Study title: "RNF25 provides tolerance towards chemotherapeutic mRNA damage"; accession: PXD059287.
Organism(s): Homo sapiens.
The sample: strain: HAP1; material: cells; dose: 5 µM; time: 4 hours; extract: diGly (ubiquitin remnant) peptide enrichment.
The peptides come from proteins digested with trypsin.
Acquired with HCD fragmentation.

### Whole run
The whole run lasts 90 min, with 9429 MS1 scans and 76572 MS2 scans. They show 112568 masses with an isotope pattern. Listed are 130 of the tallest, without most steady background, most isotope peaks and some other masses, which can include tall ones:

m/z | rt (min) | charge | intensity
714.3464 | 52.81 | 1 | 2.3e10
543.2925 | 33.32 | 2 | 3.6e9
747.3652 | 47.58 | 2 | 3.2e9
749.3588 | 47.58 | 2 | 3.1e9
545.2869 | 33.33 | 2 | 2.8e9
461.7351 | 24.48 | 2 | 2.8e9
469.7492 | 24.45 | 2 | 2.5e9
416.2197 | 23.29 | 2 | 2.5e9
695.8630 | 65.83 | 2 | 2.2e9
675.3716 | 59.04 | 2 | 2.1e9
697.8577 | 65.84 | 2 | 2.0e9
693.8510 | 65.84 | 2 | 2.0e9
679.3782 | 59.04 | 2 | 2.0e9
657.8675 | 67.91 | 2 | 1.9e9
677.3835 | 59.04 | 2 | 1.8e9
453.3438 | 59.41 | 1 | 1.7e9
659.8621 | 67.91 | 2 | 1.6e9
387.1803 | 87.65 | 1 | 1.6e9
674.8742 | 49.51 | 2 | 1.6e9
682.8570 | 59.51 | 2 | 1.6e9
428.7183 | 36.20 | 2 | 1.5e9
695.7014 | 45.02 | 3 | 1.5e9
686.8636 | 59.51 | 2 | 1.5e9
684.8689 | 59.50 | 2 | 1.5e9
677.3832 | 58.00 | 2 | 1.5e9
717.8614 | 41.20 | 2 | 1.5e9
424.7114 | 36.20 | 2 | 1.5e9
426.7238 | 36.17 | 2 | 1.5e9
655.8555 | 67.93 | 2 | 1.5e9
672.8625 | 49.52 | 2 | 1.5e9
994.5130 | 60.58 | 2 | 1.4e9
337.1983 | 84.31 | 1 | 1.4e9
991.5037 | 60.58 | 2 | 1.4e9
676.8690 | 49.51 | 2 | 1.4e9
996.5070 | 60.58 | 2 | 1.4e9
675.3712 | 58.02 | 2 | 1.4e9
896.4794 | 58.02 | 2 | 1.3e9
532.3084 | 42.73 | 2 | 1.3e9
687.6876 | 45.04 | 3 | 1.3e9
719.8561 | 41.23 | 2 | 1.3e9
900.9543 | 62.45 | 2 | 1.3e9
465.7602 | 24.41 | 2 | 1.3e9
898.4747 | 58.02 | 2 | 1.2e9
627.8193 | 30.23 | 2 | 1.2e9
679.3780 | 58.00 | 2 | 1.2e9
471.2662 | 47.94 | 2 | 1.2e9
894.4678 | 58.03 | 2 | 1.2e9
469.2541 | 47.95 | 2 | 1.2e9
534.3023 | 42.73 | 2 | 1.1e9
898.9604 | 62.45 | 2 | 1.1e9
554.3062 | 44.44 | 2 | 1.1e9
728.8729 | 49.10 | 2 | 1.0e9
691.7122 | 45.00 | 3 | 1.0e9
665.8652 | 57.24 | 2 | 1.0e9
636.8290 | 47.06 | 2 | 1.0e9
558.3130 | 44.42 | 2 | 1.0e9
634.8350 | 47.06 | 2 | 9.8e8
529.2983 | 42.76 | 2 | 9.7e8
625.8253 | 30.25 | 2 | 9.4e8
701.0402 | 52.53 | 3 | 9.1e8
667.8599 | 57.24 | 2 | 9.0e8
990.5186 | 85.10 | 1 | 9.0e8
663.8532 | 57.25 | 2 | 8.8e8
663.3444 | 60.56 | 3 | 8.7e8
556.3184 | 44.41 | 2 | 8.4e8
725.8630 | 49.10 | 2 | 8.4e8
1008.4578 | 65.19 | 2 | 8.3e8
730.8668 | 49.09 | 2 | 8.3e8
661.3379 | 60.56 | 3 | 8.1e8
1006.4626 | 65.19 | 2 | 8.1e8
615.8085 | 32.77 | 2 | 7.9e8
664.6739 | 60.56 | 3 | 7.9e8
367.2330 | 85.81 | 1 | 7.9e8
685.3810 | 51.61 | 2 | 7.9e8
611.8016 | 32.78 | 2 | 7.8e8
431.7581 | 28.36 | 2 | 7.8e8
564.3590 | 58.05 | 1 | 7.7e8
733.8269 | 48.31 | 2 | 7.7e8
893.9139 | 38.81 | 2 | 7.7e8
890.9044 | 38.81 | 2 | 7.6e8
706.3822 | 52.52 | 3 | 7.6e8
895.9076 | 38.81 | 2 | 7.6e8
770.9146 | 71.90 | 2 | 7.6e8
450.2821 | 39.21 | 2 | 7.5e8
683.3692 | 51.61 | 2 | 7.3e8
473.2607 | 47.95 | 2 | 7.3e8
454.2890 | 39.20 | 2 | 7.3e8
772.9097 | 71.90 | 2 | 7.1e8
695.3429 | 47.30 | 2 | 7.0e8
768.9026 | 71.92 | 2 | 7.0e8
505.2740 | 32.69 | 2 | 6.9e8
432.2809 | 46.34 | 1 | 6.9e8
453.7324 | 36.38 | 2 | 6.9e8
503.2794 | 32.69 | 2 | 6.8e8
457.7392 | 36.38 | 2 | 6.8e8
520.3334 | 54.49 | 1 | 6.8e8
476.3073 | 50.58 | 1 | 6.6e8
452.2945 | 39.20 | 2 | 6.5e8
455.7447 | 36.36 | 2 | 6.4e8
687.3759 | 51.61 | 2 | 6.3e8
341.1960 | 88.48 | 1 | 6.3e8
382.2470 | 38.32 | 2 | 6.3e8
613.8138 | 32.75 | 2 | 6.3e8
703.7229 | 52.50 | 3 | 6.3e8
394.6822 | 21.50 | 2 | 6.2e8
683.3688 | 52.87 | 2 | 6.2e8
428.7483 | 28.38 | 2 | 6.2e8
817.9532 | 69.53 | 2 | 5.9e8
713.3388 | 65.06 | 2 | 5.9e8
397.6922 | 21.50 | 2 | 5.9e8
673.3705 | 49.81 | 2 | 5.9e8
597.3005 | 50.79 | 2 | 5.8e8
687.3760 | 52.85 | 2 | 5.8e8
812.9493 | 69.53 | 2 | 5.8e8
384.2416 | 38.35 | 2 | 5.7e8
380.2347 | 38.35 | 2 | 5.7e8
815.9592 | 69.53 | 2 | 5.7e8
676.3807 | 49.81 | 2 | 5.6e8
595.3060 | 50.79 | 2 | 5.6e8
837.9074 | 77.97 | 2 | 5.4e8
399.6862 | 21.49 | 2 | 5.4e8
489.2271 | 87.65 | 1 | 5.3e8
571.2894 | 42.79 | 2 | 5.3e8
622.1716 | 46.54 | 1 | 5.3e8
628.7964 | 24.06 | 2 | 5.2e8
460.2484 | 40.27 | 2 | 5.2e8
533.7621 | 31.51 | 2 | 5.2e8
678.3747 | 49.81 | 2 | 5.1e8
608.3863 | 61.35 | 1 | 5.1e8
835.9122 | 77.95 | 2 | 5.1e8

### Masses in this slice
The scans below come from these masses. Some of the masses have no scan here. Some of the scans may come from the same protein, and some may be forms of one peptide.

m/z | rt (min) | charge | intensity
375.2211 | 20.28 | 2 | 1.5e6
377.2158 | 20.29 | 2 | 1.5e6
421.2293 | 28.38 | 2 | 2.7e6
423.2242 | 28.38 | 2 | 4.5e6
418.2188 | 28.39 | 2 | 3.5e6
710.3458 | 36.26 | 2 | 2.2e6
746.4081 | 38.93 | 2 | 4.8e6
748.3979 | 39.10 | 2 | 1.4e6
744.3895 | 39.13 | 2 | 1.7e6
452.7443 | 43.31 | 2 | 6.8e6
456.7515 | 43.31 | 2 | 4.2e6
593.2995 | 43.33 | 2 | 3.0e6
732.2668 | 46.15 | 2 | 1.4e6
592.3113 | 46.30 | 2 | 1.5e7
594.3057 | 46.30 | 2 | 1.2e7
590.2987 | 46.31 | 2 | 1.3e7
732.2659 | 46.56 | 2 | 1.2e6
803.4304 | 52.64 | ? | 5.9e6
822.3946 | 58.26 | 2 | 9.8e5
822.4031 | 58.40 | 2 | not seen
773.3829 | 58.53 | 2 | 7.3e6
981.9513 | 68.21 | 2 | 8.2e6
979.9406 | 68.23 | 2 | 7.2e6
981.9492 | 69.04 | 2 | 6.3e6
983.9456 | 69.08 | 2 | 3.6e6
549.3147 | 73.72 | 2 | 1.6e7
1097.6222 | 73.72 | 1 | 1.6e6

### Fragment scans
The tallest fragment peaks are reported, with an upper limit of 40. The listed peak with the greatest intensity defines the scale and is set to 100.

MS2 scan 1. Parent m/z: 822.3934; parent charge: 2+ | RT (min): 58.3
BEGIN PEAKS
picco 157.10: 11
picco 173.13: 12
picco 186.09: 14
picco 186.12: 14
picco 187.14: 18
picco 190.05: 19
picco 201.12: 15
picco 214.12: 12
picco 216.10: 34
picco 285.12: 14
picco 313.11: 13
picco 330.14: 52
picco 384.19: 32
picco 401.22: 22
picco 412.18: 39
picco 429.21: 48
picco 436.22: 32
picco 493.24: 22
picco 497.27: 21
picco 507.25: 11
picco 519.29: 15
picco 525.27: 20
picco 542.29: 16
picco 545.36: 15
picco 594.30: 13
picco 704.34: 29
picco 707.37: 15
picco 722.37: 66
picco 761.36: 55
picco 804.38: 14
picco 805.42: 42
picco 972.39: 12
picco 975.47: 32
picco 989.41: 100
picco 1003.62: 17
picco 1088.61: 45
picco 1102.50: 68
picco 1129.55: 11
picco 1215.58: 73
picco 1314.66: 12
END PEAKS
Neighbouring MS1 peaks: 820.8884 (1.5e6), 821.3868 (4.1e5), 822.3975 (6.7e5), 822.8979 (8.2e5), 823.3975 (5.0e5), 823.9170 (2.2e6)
Match: SGANVLIC[+125.0477]GPNGC[+125.0477]GK[+4.0251] [90%]
Protein: ATP-binding cassette sub-family D member 3 (ABCD3, P28288)
Peaks accounted for:
989.41: y8
1215.58: y10
1102.50: y9
761.36: y7
330.14: b4
429.21: b5
412.18: b5-NH3
216.10: b3
436.22: y3
704.34: y6
401.22: a5
493.24: y4
525.27: b6-NH3
542.29: b6
186.09: internal AN
186.12: internal NV-CO
313.11: b4-NH3
214.12: internal NV
1314.66: y11
972.39: y8-NH3

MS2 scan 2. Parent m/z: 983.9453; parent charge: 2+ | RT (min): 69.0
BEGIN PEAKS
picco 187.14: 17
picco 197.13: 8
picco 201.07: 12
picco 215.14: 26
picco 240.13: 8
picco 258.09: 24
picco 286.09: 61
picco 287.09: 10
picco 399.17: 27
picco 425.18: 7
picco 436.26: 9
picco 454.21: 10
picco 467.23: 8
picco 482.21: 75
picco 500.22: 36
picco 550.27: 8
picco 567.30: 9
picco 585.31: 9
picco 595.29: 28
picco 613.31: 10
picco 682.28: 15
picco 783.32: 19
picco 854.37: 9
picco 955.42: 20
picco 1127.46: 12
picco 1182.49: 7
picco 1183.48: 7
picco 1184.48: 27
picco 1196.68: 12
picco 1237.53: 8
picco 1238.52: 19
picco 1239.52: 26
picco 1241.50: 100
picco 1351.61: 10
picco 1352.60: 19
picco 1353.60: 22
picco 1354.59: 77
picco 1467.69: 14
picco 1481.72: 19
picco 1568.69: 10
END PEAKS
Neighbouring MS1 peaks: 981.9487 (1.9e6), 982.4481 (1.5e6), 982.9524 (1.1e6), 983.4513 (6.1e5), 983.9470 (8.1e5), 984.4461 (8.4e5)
Match: GC[+125.0477]ITIIGGGDTATC[+125.0477]C[+125.0477]AK[+8.0142] [90%]
Protein: Phosphoglycerate kinase 1 (PGK1, P00558)
Peaks accounted for:
1241.50: y11
1354.59: y12
482.21: b4-H2O
286.09: b2
500.22: b4
595.29: b5-H2O
1184.48: y10
399.17: b3
215.14: internal IT
258.09: a2
955.42: y7
783.32: y5
187.14: internal IT-CO
682.28: y4
1467.69: y13
1127.46: y9
613.31: b5
454.21: y3
1568.69: y14
585.31: a5
854.37: y6
197.13: internal IT-H2O

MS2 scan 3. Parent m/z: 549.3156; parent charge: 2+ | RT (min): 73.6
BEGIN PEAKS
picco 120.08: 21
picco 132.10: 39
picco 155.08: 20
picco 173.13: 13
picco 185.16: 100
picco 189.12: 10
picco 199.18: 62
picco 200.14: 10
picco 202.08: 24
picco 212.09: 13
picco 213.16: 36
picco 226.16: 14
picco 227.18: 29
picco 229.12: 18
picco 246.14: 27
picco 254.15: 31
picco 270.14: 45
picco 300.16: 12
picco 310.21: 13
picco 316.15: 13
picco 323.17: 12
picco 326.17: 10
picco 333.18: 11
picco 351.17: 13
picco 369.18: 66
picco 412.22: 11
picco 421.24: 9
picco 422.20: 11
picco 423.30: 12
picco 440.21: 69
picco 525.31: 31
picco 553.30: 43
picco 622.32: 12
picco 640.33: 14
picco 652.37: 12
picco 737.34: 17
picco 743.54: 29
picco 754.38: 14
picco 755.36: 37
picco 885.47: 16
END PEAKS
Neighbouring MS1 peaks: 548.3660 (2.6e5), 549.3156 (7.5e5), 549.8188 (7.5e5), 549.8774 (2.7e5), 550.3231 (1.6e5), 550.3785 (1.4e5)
Match: VLPGVDALSNI [90%]
Protein: Phosphoglycerate kinase 1 (PGK1, P00558)
Peaks accounted for:
185.16: a2
440.21: internal PGVDA
369.18: internal PGVD
553.30: internal PGVDAL
132.10: y1
213.16: b2
254.15: internal PGV
246.14: y2
229.12: y2-NH3
885.47: y9
310.21: b3
316.15: y3-NH3
300.16: internal DAL
652.37: b7
333.18: y3

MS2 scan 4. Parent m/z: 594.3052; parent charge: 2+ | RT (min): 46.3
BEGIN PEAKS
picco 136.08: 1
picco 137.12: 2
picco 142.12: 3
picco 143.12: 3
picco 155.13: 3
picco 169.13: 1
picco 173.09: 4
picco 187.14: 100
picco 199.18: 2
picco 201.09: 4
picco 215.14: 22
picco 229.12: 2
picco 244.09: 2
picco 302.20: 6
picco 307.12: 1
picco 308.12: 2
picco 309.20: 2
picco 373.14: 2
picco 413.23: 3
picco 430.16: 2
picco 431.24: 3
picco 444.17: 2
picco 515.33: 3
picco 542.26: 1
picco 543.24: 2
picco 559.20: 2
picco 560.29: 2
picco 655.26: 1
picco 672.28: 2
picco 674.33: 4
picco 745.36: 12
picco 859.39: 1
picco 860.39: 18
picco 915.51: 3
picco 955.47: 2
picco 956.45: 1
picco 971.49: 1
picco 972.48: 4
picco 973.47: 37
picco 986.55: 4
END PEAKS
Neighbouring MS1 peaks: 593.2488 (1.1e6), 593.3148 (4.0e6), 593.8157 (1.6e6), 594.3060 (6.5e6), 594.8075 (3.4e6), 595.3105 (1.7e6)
Match: TILDANEEFK[Label:13C(6)15N(2)] [99%]
Protein: Vesicle transport protein SEC20 (BNIP1, Q12981)
Peaks accounted for:
187.14: a2
973.47: y8
215.14: b2
860.39: y7
745.36: y6
302.20: y2
674.33: y5
431.24: y3
413.23: y3-H2O
155.13: y1
560.29: y4
244.09: internal NE
373.14: internal NEE
229.12: internal LD
430.16: internal DANE
137.12: y1-H2O
955.47: y8-H2O
444.17: internal ANEE
956.45: y8-NH3

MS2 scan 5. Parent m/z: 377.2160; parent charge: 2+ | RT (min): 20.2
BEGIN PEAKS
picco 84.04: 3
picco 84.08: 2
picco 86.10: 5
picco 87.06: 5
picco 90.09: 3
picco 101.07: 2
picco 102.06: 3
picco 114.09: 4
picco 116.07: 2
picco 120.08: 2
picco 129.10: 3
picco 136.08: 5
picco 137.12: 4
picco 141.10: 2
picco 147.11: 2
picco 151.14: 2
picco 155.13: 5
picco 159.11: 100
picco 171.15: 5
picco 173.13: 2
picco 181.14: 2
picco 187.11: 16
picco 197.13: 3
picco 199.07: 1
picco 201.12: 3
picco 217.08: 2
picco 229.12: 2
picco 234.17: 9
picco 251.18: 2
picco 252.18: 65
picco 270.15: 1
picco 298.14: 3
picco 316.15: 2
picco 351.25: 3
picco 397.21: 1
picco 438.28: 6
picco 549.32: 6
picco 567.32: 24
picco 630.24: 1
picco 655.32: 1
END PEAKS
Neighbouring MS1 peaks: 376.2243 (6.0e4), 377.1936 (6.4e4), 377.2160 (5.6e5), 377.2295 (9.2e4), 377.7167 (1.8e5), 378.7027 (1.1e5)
Match: SVESVPK[Label:13C(6)15N(2)] [99%]
Protein: Alcohol dehydrogenase class-3 (ADH5, P11766)
Peaks accounted for:
159.11: a2
252.18: y2
567.32: y5
187.11: b2
234.17: y2-H2O
549.32: y5-H2O
438.28: y4
155.13: y1
137.12: y1-H2O
298.14: b3-H2O
102.06: immonium E
351.25: y3
197.13: internal VP
201.12: internal VE-CO
84.04: immonium E-H2O
229.12: internal VE
217.08: internal ES
316.15: b3
199.07: internal ES-H2O

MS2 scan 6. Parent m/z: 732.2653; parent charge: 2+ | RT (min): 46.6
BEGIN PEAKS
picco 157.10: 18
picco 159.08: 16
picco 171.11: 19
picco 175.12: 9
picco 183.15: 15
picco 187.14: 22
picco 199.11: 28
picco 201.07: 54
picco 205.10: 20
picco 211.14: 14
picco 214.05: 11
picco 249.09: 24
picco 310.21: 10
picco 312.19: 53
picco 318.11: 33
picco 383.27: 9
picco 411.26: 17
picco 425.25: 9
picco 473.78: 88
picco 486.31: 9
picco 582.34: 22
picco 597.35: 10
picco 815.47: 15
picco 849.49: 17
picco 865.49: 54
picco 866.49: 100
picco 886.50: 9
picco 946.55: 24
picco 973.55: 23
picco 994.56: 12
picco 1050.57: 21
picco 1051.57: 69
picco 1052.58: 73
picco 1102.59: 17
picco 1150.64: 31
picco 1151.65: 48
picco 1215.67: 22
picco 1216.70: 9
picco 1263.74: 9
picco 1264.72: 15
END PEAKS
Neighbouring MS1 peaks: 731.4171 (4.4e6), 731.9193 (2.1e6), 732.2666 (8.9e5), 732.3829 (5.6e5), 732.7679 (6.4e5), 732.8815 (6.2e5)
Match: GTSDK[+114.0429]C[+125.0477]SC[+125.0477]C[+125.0477]A [60%]
Protein: Metallothionein-1X (MT1X, P80297), if the peptide is right
Peaks accounted for:
318.11: y2
159.08: b2

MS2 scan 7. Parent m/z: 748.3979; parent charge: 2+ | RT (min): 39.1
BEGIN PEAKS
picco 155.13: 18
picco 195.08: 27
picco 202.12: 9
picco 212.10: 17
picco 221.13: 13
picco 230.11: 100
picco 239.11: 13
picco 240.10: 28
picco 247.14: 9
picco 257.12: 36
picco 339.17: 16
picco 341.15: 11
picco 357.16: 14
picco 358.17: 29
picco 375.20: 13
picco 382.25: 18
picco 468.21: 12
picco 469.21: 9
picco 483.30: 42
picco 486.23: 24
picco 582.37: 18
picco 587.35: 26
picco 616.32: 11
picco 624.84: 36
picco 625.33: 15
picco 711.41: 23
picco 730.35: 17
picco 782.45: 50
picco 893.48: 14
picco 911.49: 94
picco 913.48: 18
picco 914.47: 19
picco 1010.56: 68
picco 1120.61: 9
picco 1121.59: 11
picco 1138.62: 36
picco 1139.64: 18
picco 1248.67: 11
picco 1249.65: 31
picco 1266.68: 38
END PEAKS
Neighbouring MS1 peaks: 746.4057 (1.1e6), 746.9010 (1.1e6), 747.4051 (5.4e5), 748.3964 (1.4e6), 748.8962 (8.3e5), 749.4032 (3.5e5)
Match: TQQQVEAEVTNIK[Label:13C(6)15N(2)] [99%]
Protein: COP9 signalosome complex subunit 7b (COPS7B, Q9H9Q2)
Peaks accounted for:
230.11: b2
911.49: y8
1010.56: y9
782.45: y7
483.30: y4
1266.68: y11
1138.62: y10
257.12: internal QQ
624.84: y11-H2O^2
1249.65: y11-NH3
358.17: b3
486.23: b4
711.41: y6
155.13: y1
582.37: y5
382.25: y3
212.10: b2-H2O
625.33: y11-NH3^2
893.48: y8-H2O
341.15: b3-NH3
1248.67: y11-H2O
1121.59: y10-NH3
202.12: a2
1120.61: y10-H2O
469.21: b4-NH3

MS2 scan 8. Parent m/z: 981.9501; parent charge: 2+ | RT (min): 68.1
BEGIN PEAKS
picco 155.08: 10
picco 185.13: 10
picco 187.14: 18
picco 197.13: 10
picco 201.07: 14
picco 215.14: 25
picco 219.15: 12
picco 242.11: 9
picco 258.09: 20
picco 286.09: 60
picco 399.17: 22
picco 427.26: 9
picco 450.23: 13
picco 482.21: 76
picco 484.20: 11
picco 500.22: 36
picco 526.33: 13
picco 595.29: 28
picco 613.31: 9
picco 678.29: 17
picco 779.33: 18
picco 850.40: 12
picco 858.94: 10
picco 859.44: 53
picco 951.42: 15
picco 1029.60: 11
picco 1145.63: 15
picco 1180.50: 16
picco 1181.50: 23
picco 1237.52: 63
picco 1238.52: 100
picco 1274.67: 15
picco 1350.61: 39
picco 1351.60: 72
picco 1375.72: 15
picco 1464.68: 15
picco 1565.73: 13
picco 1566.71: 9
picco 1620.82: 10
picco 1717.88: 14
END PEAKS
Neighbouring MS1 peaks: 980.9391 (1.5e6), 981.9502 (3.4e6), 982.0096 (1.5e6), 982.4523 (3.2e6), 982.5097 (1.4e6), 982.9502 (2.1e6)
Against scan 2, this peptide measures about 3.99 Da lighter. Recurring here: that scan's b2, b3, b4 and b5. Moved by the same mass: that scan's y3 to 450.23, y4 to 678.29, y5 to 779.33, y7 to 951.42, y10 to 1180.50.
Match: GC[+125.0477]ITIIGGGDTATC[+125.0477]C[+125.0477]AK[+4.0251] [90%]
Protein: Phosphoglycerate kinase 1 (PGK1, P00558)
Peaks accounted for:
482.21: b4-H2O
1237.52: y11
286.09: b2
1350.61: y12
500.22: b4
595.29: b5-H2O
215.14: internal IT
1181.50: y10 isotope
399.17: b3
258.09: a2
187.14: internal IT-CO
779.33: y5
678.29: y4
1180.50: y10
951.42: y7
450.23: y3
197.13: internal IT-H2O
613.31: b5

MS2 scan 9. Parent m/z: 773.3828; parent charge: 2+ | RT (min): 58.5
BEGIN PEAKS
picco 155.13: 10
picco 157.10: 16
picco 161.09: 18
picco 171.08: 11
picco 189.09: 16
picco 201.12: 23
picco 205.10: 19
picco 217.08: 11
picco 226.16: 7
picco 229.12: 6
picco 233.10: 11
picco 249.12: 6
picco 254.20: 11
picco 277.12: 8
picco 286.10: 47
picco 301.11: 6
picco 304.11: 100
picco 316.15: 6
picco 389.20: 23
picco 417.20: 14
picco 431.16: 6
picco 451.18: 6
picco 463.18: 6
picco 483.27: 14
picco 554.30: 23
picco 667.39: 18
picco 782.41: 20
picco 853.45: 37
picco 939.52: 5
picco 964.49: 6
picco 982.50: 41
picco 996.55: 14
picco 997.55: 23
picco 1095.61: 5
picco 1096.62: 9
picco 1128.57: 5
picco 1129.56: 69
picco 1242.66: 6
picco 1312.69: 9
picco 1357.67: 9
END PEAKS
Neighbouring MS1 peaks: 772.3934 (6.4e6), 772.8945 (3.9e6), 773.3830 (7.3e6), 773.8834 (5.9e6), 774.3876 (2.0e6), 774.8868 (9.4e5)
Match: TSDIFEADIANDVK[Label:13C(6)15N(2)] [99%]
Protein: Unconventional prefoldin RPB5 interactor 1 (URI1, O94763)
Peaks accounted for:
304.11: b3
1129.56: y10
286.10: b3-H2O
982.50: y9
853.45: y8
389.20: a4
201.12: internal DI-CO
554.30: y5
782.41: y7
161.09: a2
667.39: y6
189.09: b2
417.20: b4
483.27: y4
254.20: y2
171.08: b2-H2O
155.13: y1
1357.67: y12
277.12: internal FE
229.12: internal DI
301.11: internal AND
964.49: y9-H2O
316.15: internal SDI
249.12: internal FE-CO
463.18: internal FEAD

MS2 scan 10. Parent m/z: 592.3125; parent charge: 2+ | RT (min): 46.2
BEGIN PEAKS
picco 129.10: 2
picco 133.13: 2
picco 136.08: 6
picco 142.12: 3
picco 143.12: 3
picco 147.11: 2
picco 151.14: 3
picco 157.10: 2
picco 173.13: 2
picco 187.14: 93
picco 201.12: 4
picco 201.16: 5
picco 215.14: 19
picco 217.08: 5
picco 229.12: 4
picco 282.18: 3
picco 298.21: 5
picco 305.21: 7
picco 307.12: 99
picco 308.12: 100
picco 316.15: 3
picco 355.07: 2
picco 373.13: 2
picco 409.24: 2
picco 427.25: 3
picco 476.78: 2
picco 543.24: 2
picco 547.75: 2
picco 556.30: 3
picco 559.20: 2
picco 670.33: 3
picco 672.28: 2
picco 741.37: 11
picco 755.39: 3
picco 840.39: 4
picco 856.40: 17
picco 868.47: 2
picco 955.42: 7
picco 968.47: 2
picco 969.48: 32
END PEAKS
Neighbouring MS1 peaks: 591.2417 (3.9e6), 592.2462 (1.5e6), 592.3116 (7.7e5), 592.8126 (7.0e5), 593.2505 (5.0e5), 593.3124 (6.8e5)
Relative to scan 4, the neutral mass is about 3.99 Da lighter. Shared peaks include scan 4's b2. Shifted by that mass: scan 4's y1 to 151.14, y2 to 298.21, y3 to 427.25, y4 to 556.30, y5 to 670.33.
Match: TILDANEEFK[Label:2H(4)] [99%]
Protein: Vesicle transport protein SEC20 (BNIP1, Q12981)
Peaks accounted for:
187.14: a2
969.48: y8
215.14: b2
856.40: y7
741.37: y6
298.21: y2
201.12: internal LD-CO
229.12: internal LD
427.25: y3
670.33: y5
556.30: y4
151.14: y1
133.13: y1-H2O
409.24: y3-H2O
373.13: internal NEE

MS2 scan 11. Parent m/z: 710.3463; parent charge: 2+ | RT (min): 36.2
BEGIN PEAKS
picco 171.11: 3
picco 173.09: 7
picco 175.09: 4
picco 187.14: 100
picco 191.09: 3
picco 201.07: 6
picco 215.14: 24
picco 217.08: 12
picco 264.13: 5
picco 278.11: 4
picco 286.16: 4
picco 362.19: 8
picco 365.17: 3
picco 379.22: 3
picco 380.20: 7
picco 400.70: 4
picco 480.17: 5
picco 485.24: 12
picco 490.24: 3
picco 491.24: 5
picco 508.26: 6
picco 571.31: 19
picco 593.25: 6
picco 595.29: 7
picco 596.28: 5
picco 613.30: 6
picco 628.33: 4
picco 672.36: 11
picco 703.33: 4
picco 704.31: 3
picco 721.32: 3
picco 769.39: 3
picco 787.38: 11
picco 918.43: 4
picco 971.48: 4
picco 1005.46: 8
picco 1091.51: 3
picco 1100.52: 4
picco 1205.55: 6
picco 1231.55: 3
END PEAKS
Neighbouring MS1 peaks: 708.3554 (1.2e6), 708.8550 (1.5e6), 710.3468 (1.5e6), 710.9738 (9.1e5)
Match: no confident match

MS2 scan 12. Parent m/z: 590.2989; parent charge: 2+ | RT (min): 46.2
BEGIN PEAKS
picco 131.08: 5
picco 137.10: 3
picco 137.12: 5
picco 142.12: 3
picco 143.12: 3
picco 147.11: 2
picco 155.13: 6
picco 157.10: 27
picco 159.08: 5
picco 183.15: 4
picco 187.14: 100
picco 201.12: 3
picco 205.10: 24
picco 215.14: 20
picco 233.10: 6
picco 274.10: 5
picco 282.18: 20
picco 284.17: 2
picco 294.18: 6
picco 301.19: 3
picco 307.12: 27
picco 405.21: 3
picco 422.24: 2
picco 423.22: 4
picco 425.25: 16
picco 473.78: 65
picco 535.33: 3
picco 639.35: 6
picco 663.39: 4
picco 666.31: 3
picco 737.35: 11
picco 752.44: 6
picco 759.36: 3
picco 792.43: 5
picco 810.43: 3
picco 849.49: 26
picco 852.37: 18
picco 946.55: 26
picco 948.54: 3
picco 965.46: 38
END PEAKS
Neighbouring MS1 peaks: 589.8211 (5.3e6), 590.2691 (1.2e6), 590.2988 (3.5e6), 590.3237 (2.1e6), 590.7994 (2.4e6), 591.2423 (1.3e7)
Compared with scan 10, the neutral mass is about 4.03 Da lighter. Shared peaks include that scan's b2. Shifted by that mass: scan 10's y1 to 147.11, y2 to 294.18, y3 to 423.22, y5 to 666.31, y6 to 737.35.
Match: TILDANEEFK [99%]
Protein: Vesicle transport protein SEC20 (BNIP1, Q12981)
Peaks accounted for:
187.14: a2
965.46: y8
215.14: b2
852.37: y7
737.35: y6
294.18: y2
423.22: y3
666.31: y5
405.21: y3-H2O
147.11: y1

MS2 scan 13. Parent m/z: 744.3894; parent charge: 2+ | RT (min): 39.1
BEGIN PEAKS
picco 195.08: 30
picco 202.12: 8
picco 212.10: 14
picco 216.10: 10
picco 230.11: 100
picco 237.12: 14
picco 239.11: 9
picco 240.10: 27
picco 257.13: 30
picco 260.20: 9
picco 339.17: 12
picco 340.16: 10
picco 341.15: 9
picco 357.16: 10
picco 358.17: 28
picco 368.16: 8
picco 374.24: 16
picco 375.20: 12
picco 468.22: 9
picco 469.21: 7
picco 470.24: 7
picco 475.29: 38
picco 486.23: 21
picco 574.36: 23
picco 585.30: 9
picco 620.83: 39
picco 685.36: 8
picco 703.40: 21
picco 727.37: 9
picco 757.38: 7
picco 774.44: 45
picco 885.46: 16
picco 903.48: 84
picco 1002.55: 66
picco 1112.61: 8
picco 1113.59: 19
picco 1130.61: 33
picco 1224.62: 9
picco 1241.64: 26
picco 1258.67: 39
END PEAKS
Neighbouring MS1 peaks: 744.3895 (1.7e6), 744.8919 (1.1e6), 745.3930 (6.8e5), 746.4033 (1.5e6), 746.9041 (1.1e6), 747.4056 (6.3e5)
Against scan 7, the neutral mass is about 8.02 Da lighter. Recurring here: that scan's b2, b3 and b4. Moved by the same mass: scan 7's y3 to 374.24, y4 to 475.29, y5 to 574.36, y6 to 703.40, y7 to 774.44.
Match: TQQQVEAEVTNIK [99%]
Protein: COP9 signalosome complex subunit 7b (COPS7B, Q9H9Q2)
Peaks accounted for:
230.11: b2
903.48: y8
1002.55: y9
774.44: y7
620.83: y11-H2O^2
1258.67: y11
475.29: y4
1130.61: y10
257.13: internal QQ
358.17: b3
1241.64: y11-NH3
574.36: y5
703.40: y6
486.23: b4
374.24: y3
212.10: b2-H2O
340.16: b3-H2O
216.10: internal TN
468.22: b4-H2O
585.30: b5
341.15: b3-NH3
260.20: y2
685.36: y12-NH3^2
1112.61: y10-H2O
202.12: a2
469.21: b4-NH3

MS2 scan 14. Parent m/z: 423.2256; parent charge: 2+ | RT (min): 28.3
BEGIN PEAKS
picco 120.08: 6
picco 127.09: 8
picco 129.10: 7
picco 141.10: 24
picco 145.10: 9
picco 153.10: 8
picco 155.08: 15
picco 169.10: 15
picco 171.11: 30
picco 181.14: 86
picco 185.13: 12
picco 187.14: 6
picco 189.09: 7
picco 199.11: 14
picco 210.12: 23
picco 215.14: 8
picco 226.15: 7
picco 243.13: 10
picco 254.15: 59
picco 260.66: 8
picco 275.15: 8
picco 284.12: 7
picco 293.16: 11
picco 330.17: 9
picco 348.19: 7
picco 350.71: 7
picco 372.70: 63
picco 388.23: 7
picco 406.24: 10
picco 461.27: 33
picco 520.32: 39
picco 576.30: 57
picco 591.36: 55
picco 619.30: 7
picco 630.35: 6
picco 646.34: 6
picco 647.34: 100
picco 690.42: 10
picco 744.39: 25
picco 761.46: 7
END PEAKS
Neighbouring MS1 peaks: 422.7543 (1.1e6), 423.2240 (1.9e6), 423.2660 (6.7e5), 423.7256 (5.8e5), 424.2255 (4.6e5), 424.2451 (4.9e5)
Match: TPADIYR[Label:13C(6)15N(4)] [99%]
Protein: Unconventional prefoldin RPB5 interactor 1 (URI1, O94763)
Peaks accounted for:
647.34: y5
372.70: y6^2
576.30: y4
461.27: y3
171.11: a2
744.39: y6
141.10: internal PA-CO
169.10: internal PA
199.11: b2
185.13: y1
348.19: y2
284.12: internal PAD

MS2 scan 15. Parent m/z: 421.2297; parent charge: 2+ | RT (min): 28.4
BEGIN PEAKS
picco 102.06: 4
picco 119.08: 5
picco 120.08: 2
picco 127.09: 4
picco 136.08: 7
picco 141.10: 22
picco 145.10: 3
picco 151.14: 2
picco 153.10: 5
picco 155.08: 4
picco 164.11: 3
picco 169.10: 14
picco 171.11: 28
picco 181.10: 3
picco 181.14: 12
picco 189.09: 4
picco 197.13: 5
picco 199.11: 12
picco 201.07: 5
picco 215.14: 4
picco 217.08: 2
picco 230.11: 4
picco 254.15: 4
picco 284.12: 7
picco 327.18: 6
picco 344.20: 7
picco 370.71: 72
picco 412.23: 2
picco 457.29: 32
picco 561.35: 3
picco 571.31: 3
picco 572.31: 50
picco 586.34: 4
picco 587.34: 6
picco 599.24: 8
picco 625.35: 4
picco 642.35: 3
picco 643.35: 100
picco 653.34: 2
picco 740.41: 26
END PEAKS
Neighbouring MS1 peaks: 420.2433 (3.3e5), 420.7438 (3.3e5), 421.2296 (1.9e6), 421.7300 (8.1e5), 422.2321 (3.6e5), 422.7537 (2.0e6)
Against scan 14, the neutral mass is about 3.99 Da lighter. Shared peaks include that scan's b2. Shifted by that mass: that scan's y1 to 181.14, y2 to 344.20, y3 to 457.29, y4 to 572.31, y5 to 643.35.
Match: TPADIYR[Label:13C(6)] [99%]
Protein: Unconventional prefoldin RPB5 interactor 1 (URI1, O94763)
Peaks accounted for:
643.35: y5
370.71: y6^2
572.31: y4
457.29: y3
171.11: a2
740.41: y6
141.10: internal PA-CO
169.10: internal PA
199.11: b2
181.14: y1
344.20: y2
284.12: internal PAD
136.08: immonium Y
327.18: y2-NH3
164.11: y1-NH3
181.10: b2-H2O
412.23: p-H2O^2

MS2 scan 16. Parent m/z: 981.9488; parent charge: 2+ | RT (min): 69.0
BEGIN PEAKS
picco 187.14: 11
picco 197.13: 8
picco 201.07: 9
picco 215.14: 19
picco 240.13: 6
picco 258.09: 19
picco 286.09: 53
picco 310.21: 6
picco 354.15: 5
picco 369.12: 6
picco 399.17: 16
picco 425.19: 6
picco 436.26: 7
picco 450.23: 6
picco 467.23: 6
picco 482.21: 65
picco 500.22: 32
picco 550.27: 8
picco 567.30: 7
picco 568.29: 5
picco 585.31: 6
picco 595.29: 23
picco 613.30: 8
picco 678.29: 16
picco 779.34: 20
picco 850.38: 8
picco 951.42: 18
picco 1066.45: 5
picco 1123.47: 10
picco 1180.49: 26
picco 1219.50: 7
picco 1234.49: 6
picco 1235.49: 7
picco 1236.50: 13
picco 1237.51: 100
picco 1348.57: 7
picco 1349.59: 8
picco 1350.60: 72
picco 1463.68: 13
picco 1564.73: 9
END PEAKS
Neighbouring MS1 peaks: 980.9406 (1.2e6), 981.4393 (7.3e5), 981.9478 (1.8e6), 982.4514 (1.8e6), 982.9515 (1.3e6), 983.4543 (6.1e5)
Same precursor as scan 8. The peaks in common include that scan's b5, y3, y4, y5, y7, y10, y11 and y12.
Match: GC[+125.0477]ITIIGGGDTATC[+125.0477]C[+125.0477]AK[+4.0251] [90%]
Protein: Phosphoglycerate kinase 1 (PGK1, P00558)
Peaks accounted for:
1237.51: y11
1350.60: y12
482.21: b4-H2O
286.09: b2
500.22: b4
1180.49: y10
595.29: b5-H2O
779.34: y5
215.14: internal IT
258.09: a2
951.42: y7
399.17: b3
678.29: y4
1463.68: y13
187.14: internal IT-CO
1123.47: y9
1564.73: y14
197.13: internal IT-H2O
850.38: y6
613.30: b5
1219.50: y11-H2O
450.23: y3
585.31: a5
1066.45: y8

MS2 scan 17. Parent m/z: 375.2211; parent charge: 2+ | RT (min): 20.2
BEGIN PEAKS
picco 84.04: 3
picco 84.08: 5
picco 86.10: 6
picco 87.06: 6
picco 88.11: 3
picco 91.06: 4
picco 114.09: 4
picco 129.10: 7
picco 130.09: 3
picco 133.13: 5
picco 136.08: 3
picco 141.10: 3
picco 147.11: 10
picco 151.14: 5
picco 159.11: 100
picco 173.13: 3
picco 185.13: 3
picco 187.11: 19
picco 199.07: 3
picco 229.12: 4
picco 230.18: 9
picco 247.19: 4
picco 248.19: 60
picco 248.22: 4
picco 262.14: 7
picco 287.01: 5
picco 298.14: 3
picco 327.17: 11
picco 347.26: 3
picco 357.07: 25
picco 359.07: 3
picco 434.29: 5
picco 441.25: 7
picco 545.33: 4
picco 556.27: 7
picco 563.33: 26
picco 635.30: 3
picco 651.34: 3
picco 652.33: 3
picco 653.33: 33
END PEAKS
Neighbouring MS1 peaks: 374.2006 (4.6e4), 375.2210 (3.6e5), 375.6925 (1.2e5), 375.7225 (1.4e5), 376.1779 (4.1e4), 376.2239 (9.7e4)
Compared with scan 5, the neutral mass is about 3.99 Da lighter. Recurring here: that scan's b2. Shifted by that mass: that scan's y1 to 151.14, y2 to 248.19, y3 to 347.26, y4 to 434.29, y5 to 563.33.
Match: SVESVPK[Label:2H(4)] [99%]
Protein: Alcohol dehydrogenase class-3 (ADH5, P11766)
Peaks accounted for:
159.11: a2
248.19: y2
563.33: y5
187.11: b2
230.18: y2-H2O
133.13: y1-H2O
151.14: y1
434.29: y4
545.33: y5-H2O
229.12: internal VE
84.04: immonium E-H2O
298.14: b3-H2O
347.26: y3

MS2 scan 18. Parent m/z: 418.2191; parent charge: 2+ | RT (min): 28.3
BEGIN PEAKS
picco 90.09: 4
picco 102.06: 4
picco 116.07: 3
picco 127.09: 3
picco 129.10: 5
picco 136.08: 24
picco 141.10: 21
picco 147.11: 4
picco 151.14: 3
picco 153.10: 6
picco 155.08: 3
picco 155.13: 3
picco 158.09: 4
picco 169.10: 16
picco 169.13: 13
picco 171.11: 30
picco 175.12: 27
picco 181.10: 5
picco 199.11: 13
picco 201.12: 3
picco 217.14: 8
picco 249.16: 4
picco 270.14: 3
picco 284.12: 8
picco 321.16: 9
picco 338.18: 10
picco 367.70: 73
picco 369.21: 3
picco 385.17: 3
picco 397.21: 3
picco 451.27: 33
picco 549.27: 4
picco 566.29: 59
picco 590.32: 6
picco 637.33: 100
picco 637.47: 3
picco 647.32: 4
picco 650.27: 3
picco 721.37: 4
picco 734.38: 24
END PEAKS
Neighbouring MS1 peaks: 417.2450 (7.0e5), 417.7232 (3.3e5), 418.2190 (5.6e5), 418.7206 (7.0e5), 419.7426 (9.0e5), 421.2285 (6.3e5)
Relative to scan 15, the neutral mass is about 6.02 Da lighter. Shared peaks include that scan's b2. Shifted by that mass: scan 15's y1 to 175.12, y2 to 338.18, y3 to 451.27, y4 to 566.29, y5 to 637.33.
Match: TPADIYR [99%]
Protein: Unconventional prefoldin RPB5 interactor 1 (URI1, O94763)
Peaks accounted for:
637.33: y5
367.70: y6^2
566.29: y4
451.27: y3
171.11: a2
175.12: y1
734.38: y6
136.08: immonium Y
141.10: internal PA-CO
169.10: internal PA
199.11: b2
338.18: y2
321.16: y2-NH3
284.12: internal PAD
181.10: b2-H2O
158.09: y1-NH3
270.14: b3
397.21: internal PADI
385.17: b4

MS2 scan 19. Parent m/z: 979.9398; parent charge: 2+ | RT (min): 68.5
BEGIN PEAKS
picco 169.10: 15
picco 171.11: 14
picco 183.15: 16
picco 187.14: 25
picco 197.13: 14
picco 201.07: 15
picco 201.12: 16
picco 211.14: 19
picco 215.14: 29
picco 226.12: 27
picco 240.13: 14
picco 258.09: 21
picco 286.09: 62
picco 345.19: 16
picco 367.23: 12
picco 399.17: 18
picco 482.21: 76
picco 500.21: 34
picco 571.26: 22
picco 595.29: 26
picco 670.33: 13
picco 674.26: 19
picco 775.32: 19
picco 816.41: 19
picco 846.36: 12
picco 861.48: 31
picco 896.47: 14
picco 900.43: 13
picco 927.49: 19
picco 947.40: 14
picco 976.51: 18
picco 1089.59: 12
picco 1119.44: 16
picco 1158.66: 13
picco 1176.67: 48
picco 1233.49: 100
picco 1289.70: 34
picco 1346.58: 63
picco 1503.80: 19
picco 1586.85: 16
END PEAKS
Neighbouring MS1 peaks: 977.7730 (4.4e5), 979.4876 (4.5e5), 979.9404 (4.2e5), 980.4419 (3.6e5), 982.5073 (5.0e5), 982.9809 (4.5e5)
Against scan 16, this peptide measures about 4.02 Da lighter. Shared peaks include scan 16's b2, b3 and b4. Shifted by that mass: scan 16's y4 to 674.26, y5 to 775.32, y6 to 846.36, y7 to 947.40, y9 to 1119.44.
Match: GC[+125.0477]ITIIGGGDTATC[+125.0477]C[+125.0477]AK [90%]
Protein: Phosphoglycerate kinase 1 (PGK1, P00558)
Peaks accounted for:
1233.49: y11
482.21: b4-H2O
1346.58: y12
286.09: b2
500.21: b4
215.14: internal IT
595.29: b5-H2O
187.14: internal IT-CO
258.09: a2
775.32: y5
674.26: y4
399.17: b3
201.12: y2-NH3
1119.44: y9
197.13: internal IT-H2O
947.40: y7
171.11: internal IG
846.36: y6

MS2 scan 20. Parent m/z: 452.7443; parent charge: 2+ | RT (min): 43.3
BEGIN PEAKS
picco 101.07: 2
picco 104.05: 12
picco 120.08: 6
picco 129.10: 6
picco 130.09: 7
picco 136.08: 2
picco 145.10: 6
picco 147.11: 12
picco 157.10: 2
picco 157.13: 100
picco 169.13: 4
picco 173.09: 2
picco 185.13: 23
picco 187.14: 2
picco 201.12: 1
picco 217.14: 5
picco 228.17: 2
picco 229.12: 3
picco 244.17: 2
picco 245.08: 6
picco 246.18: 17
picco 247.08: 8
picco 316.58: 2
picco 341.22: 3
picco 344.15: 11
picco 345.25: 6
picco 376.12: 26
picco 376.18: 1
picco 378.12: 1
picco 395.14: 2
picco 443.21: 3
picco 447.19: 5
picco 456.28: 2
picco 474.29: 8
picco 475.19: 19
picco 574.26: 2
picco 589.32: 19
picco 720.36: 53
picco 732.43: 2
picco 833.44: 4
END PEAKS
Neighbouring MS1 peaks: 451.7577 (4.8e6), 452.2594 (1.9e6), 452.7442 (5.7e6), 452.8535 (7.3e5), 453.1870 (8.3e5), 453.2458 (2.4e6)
Match: ALMDEVVK [99%]
Protein: Phosphoglycerate kinase 1 (PGK1, P00558)
Peaks accounted for:
157.13: a2
720.36: y6
376.12: internal MDE
185.13: b2
589.32: y5
475.19: internal MDEV
246.18: y2
104.05: immonium M
147.11: y1
344.15: internal DEV
247.08: internal MD
474.29: y4
130.09: y1-NH3
129.10: y1-H2O
245.08: internal DE
345.25: y3
833.44: y7
443.21: internal DEVV
229.12: internal EV
228.17: y2-H2O
456.28: y4-H2O
201.12: internal EV-CO

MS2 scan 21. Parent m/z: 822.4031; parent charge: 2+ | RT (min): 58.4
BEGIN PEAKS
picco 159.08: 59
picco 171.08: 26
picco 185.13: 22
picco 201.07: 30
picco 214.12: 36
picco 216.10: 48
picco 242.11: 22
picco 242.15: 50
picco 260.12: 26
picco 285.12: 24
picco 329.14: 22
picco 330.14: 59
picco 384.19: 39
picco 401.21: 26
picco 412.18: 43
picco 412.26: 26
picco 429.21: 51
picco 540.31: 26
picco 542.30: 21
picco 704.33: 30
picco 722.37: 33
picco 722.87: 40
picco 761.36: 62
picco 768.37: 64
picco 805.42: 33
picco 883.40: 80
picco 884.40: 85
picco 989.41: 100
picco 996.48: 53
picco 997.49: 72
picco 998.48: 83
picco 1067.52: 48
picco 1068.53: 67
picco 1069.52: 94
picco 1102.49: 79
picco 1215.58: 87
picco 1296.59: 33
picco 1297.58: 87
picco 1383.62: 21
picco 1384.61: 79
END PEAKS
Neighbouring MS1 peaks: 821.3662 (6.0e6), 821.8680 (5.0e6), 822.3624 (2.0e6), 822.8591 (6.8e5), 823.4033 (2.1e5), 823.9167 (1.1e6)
Same precursor as scan 1 and at about the same time. The peaks in common include that scan's b3, b4, b5, y6, y7, y8, y9 and y10.
Match: SGANVLIC[+125.0477]GPNGC[+125.0477]GK[+4.0251] [90%]
Protein: ATP-binding cassette sub-family D member 3 (ABCD3, P28288)
Peaks accounted for:
989.41: y8
1215.58: y10
1102.49: y9
761.36: y7
330.14: b4
429.21: b5
216.10: b3
412.18: b5-NH3
704.33: y6
401.21: a5

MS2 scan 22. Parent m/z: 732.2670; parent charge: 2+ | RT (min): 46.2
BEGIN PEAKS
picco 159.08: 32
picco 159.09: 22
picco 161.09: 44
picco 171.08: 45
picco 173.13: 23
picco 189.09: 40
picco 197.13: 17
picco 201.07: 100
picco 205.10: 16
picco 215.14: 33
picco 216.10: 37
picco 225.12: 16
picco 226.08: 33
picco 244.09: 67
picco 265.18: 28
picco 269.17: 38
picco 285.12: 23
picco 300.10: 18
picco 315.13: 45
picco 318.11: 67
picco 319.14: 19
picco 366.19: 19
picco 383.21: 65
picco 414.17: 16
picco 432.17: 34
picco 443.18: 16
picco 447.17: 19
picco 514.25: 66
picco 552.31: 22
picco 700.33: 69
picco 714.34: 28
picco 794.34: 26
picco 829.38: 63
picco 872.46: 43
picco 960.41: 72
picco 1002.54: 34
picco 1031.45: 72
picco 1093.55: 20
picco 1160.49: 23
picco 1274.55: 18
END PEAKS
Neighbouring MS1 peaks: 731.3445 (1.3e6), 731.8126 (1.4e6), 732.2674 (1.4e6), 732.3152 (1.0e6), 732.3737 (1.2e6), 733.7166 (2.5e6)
Match: GTSDK[+114.0429]C[+125.0477]SC[+125.0477]C[+125.0477]A [60%]
Protein: Metallothionein-1X (MT1X, P80297), if the peptide is right
Peaks accounted for:
318.11: y2
159.08: b2
300.10: y2-H2O

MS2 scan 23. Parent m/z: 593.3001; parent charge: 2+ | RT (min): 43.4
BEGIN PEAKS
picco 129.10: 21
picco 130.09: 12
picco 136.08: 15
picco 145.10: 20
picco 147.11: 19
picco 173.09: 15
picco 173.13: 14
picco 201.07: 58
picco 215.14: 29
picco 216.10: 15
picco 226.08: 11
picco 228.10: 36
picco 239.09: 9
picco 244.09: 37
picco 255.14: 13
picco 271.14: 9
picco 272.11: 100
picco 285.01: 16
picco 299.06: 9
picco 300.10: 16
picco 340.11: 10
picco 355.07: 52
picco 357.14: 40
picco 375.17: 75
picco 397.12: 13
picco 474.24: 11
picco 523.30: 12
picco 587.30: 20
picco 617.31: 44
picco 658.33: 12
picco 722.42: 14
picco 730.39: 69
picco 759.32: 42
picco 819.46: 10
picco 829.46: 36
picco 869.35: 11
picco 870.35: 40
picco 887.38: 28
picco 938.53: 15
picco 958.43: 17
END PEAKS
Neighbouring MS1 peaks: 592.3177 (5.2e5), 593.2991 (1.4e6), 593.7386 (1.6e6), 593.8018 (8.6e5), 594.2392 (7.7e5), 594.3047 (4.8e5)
Match: [+42.0106]-ANEVIK[+114.0429]C[+125.0477]K [90%]
Protein: Alcohol dehydrogenase class-3 (ADH5, P11766)
Peaks accounted for:
375.17: y2
730.39: y4
617.31: y3
357.14: b3
228.10: b2
829.46: y5
129.10: y1-H2O
147.11: y1
130.09: y1-NH3
340.11: b3-NH3

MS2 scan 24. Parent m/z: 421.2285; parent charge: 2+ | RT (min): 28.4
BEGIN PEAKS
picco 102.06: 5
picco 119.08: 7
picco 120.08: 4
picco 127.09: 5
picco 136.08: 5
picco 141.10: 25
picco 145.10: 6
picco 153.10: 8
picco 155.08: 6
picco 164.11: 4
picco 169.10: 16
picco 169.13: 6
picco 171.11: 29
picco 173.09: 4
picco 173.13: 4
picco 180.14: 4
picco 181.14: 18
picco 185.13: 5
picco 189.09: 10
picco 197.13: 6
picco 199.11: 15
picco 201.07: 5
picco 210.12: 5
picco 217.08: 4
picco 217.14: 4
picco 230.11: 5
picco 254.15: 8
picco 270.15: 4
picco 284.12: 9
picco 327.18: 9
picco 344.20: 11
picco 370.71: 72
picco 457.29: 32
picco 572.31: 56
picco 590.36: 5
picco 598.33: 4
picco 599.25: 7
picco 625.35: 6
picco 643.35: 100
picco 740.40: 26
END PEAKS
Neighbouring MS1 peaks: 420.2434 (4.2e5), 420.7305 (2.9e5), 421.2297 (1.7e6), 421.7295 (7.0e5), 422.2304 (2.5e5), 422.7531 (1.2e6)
Same precursor as scan 15 and at about the same time. Recurring here: scan 15's b2, y1, y2, y3, y4, y5, y6 and y6^2.
Match: TPADIYR[Label:13C(6)] [99%]
Protein: Unconventional prefoldin RPB5 interactor 1 (URI1, O94763)
Peaks accounted for:
643.35: y5
370.71: y6^2
572.31: y4
457.29: y3
171.11: a2
740.40: y6
141.10: internal PA-CO
181.14: y1
169.10: internal PA
199.11: b2
344.20: y2
284.12: internal PAD
327.18: y2-NH3
136.08: immonium Y
164.11: y1-NH3
270.15: b3

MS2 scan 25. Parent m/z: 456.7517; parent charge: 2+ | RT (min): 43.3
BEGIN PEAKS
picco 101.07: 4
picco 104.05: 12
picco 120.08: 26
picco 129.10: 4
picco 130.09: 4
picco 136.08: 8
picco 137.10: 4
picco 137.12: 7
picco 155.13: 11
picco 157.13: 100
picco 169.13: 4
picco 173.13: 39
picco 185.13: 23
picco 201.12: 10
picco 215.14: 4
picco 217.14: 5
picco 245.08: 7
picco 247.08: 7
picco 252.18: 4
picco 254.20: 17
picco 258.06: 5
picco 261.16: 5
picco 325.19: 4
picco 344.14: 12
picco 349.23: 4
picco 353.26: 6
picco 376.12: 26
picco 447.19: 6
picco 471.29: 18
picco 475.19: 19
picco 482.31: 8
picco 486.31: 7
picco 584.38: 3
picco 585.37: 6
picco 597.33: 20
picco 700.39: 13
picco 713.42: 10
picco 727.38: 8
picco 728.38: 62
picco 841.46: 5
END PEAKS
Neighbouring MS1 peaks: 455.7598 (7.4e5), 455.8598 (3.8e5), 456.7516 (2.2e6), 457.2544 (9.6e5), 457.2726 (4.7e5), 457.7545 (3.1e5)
Relative to scan 20, the neutral mass is about 8.01 Da heavier. Shared peaks include that scan's b2. Moved by the same mass: scan 20's y1 to 155.13, y2 to 254.20, y3 to 353.26, y4 to 482.31, y5 to 597.33.
Match: ALMDEVVK[Label:13C(6)15N(2)] [99%]
Protein: Phosphoglycerate kinase 1 (PGK1, P00558)
Peaks accounted for:
157.13: a2
728.38: y6
376.12: internal MDE
185.13: b2
597.33: y5
475.19: internal MDEV
254.20: y2
344.14: internal DEV
104.05: immonium M
155.13: y1
482.31: y4
247.08: internal MD
245.08: internal DE
137.12: y1-H2O
353.26: y3
841.46: y7

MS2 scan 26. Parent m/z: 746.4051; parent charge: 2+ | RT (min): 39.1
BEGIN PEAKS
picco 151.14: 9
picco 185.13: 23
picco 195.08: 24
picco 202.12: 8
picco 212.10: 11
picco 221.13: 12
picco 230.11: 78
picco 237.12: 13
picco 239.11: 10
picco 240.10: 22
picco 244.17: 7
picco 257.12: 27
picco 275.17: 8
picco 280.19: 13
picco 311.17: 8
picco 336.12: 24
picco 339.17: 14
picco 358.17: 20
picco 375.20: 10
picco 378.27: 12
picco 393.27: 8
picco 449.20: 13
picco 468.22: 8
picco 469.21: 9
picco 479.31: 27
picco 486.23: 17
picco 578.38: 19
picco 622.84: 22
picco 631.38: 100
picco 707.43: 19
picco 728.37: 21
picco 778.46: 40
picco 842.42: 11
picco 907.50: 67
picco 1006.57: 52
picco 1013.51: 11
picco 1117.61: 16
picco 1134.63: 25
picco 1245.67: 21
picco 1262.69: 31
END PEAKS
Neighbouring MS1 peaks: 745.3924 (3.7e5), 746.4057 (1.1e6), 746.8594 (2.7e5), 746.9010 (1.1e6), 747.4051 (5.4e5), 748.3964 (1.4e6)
Against scan 13, this peptide measures about 4.03 Da heavier. The peaks in common include scan 13's b2, b3 and b4. Moved by the same mass: that scan's y3 to 378.27, y4 to 479.31, y5 to 578.38, y6 to 707.43, y7 to 778.46.
Match: TQQQVEAEVTNIK[Label:2H(4)] [99%]
Protein: COP9 signalosome complex subunit 7b (COPS7B, Q9H9Q2)
Peaks accounted for:
230.11: b2
907.50: y8
1006.57: y9
778.46: y7
1262.69: y11
257.12: internal QQ
479.31: y4
1134.63: y10
622.84: y11-H2O^2
1245.67: y11-NH3
358.17: b3
707.43: y6
578.38: y5
486.23: b4
1117.61: y10-NH3
378.27: y3
212.10: b2-H2O
469.21: b4-NH3
151.14: y1
468.22: b4-H2O
202.12: a2

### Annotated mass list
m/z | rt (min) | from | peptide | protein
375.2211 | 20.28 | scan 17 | SVESVPK[Label:2H(4)] | ADH5
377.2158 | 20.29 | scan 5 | SVESVPK[Label:13C(6)15N(2)] | ADH5
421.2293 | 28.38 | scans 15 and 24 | TPADIYR[Label:13C(6)] | URI1
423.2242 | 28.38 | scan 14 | TPADIYR[Label:13C(6)15N(4)] | URI1
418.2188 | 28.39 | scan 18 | TPADIYR | URI1
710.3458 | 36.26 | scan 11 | unknown | -
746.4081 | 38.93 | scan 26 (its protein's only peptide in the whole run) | TQQQVEAEVTNIK[Label:2H(4)] | COPS7B (rests on one peptide)
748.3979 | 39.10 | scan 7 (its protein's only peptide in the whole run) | TQQQVEAEVTNIK[Label:13C(6)15N(2)] | COPS7B (rests on one peptide)
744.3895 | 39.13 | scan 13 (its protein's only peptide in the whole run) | TQQQVEAEVTNIK | COPS7B (rests on one peptide)
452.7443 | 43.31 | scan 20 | ALMDEVVK | PGK1
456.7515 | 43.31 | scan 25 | ALMDEVVK[Label:13C(6)15N(2)] | PGK1
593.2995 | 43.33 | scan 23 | [+42.0106]-ANEVIK[+114.0429]C[+125.0477]K | ADH5
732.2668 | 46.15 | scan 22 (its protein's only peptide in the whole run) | GTSDK[+114.0429]C[+125.0477]SC[+125.0477]C[+125.0477]A (uncertain) | MT1X, if the peptide is right (rests on one peptide)
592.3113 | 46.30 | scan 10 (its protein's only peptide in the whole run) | TILDANEEFK[Label:2H(4)] | BNIP1 (rests on one peptide)
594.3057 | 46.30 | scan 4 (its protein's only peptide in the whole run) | TILDANEEFK[Label:13C(6)15N(2)] | BNIP1 (rests on one peptide)
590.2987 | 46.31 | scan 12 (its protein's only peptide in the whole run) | TILDANEEFK | BNIP1 (rests on one peptide)
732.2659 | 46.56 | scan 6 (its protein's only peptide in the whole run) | GTSDK[+114.0429]C[+125.0477]SC[+125.0477]C[+125.0477]A (uncertain) | MT1X, if the peptide is right (rests on one peptide)
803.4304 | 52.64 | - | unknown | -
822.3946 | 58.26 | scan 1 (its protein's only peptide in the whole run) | SGANVLIC[+125.0477]GPNGC[+125.0477]GK[+4.0251] | ABCD3 (rests on one peptide)
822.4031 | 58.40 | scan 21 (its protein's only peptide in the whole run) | SGANVLIC[+125.0477]GPNGC[+125.0477]GK[+4.0251] | ABCD3 (rests on one peptide)
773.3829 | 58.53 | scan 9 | TSDIFEADIANDVK[Label:13C(6)15N(2)] | URI1
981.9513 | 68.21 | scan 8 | GC[+125.0477]ITIIGGGDTATC[+125.0477]C[+125.0477]AK[+4.0251] | PGK1
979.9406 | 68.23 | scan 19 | GC[+125.0477]ITIIGGGDTATC[+125.0477]C[+125.0477]AK | PGK1
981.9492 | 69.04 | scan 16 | GC[+125.0477]ITIIGGGDTATC[+125.0477]C[+125.0477]AK[+4.0251] | PGK1
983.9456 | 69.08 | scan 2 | GC[+125.0477]ITIIGGGDTATC[+125.0477]C[+125.0477]AK[+8.0142] | PGK1
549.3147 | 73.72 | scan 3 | VLPGVDALSNI | PGK1
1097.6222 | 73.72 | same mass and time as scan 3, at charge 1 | VLPGVDALSNI | PGK1

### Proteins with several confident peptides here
- Scans 2, 3, 8, 16, 19, 20 and 25: 3 peptides of Phosphoglycerate kinase 1 (PGK1, P00558). These scans cover residues 354-361, 366-382 and 407-417 of its 417 residues.
- Scans 5, 17 and 23: 2 peptides of Alcohol dehydrogenase class-3 (ADH5, P11766). These scans cover residues 2-9 and 324-330 of its 374 residues.
- Scans 9, 14, 15, 18 and 24: 2 peptides of Unconventional prefoldin RPB5 interactor 1 (URI1, O94763). These scans cover residues 187-200 and 387-393 of its 535 residues.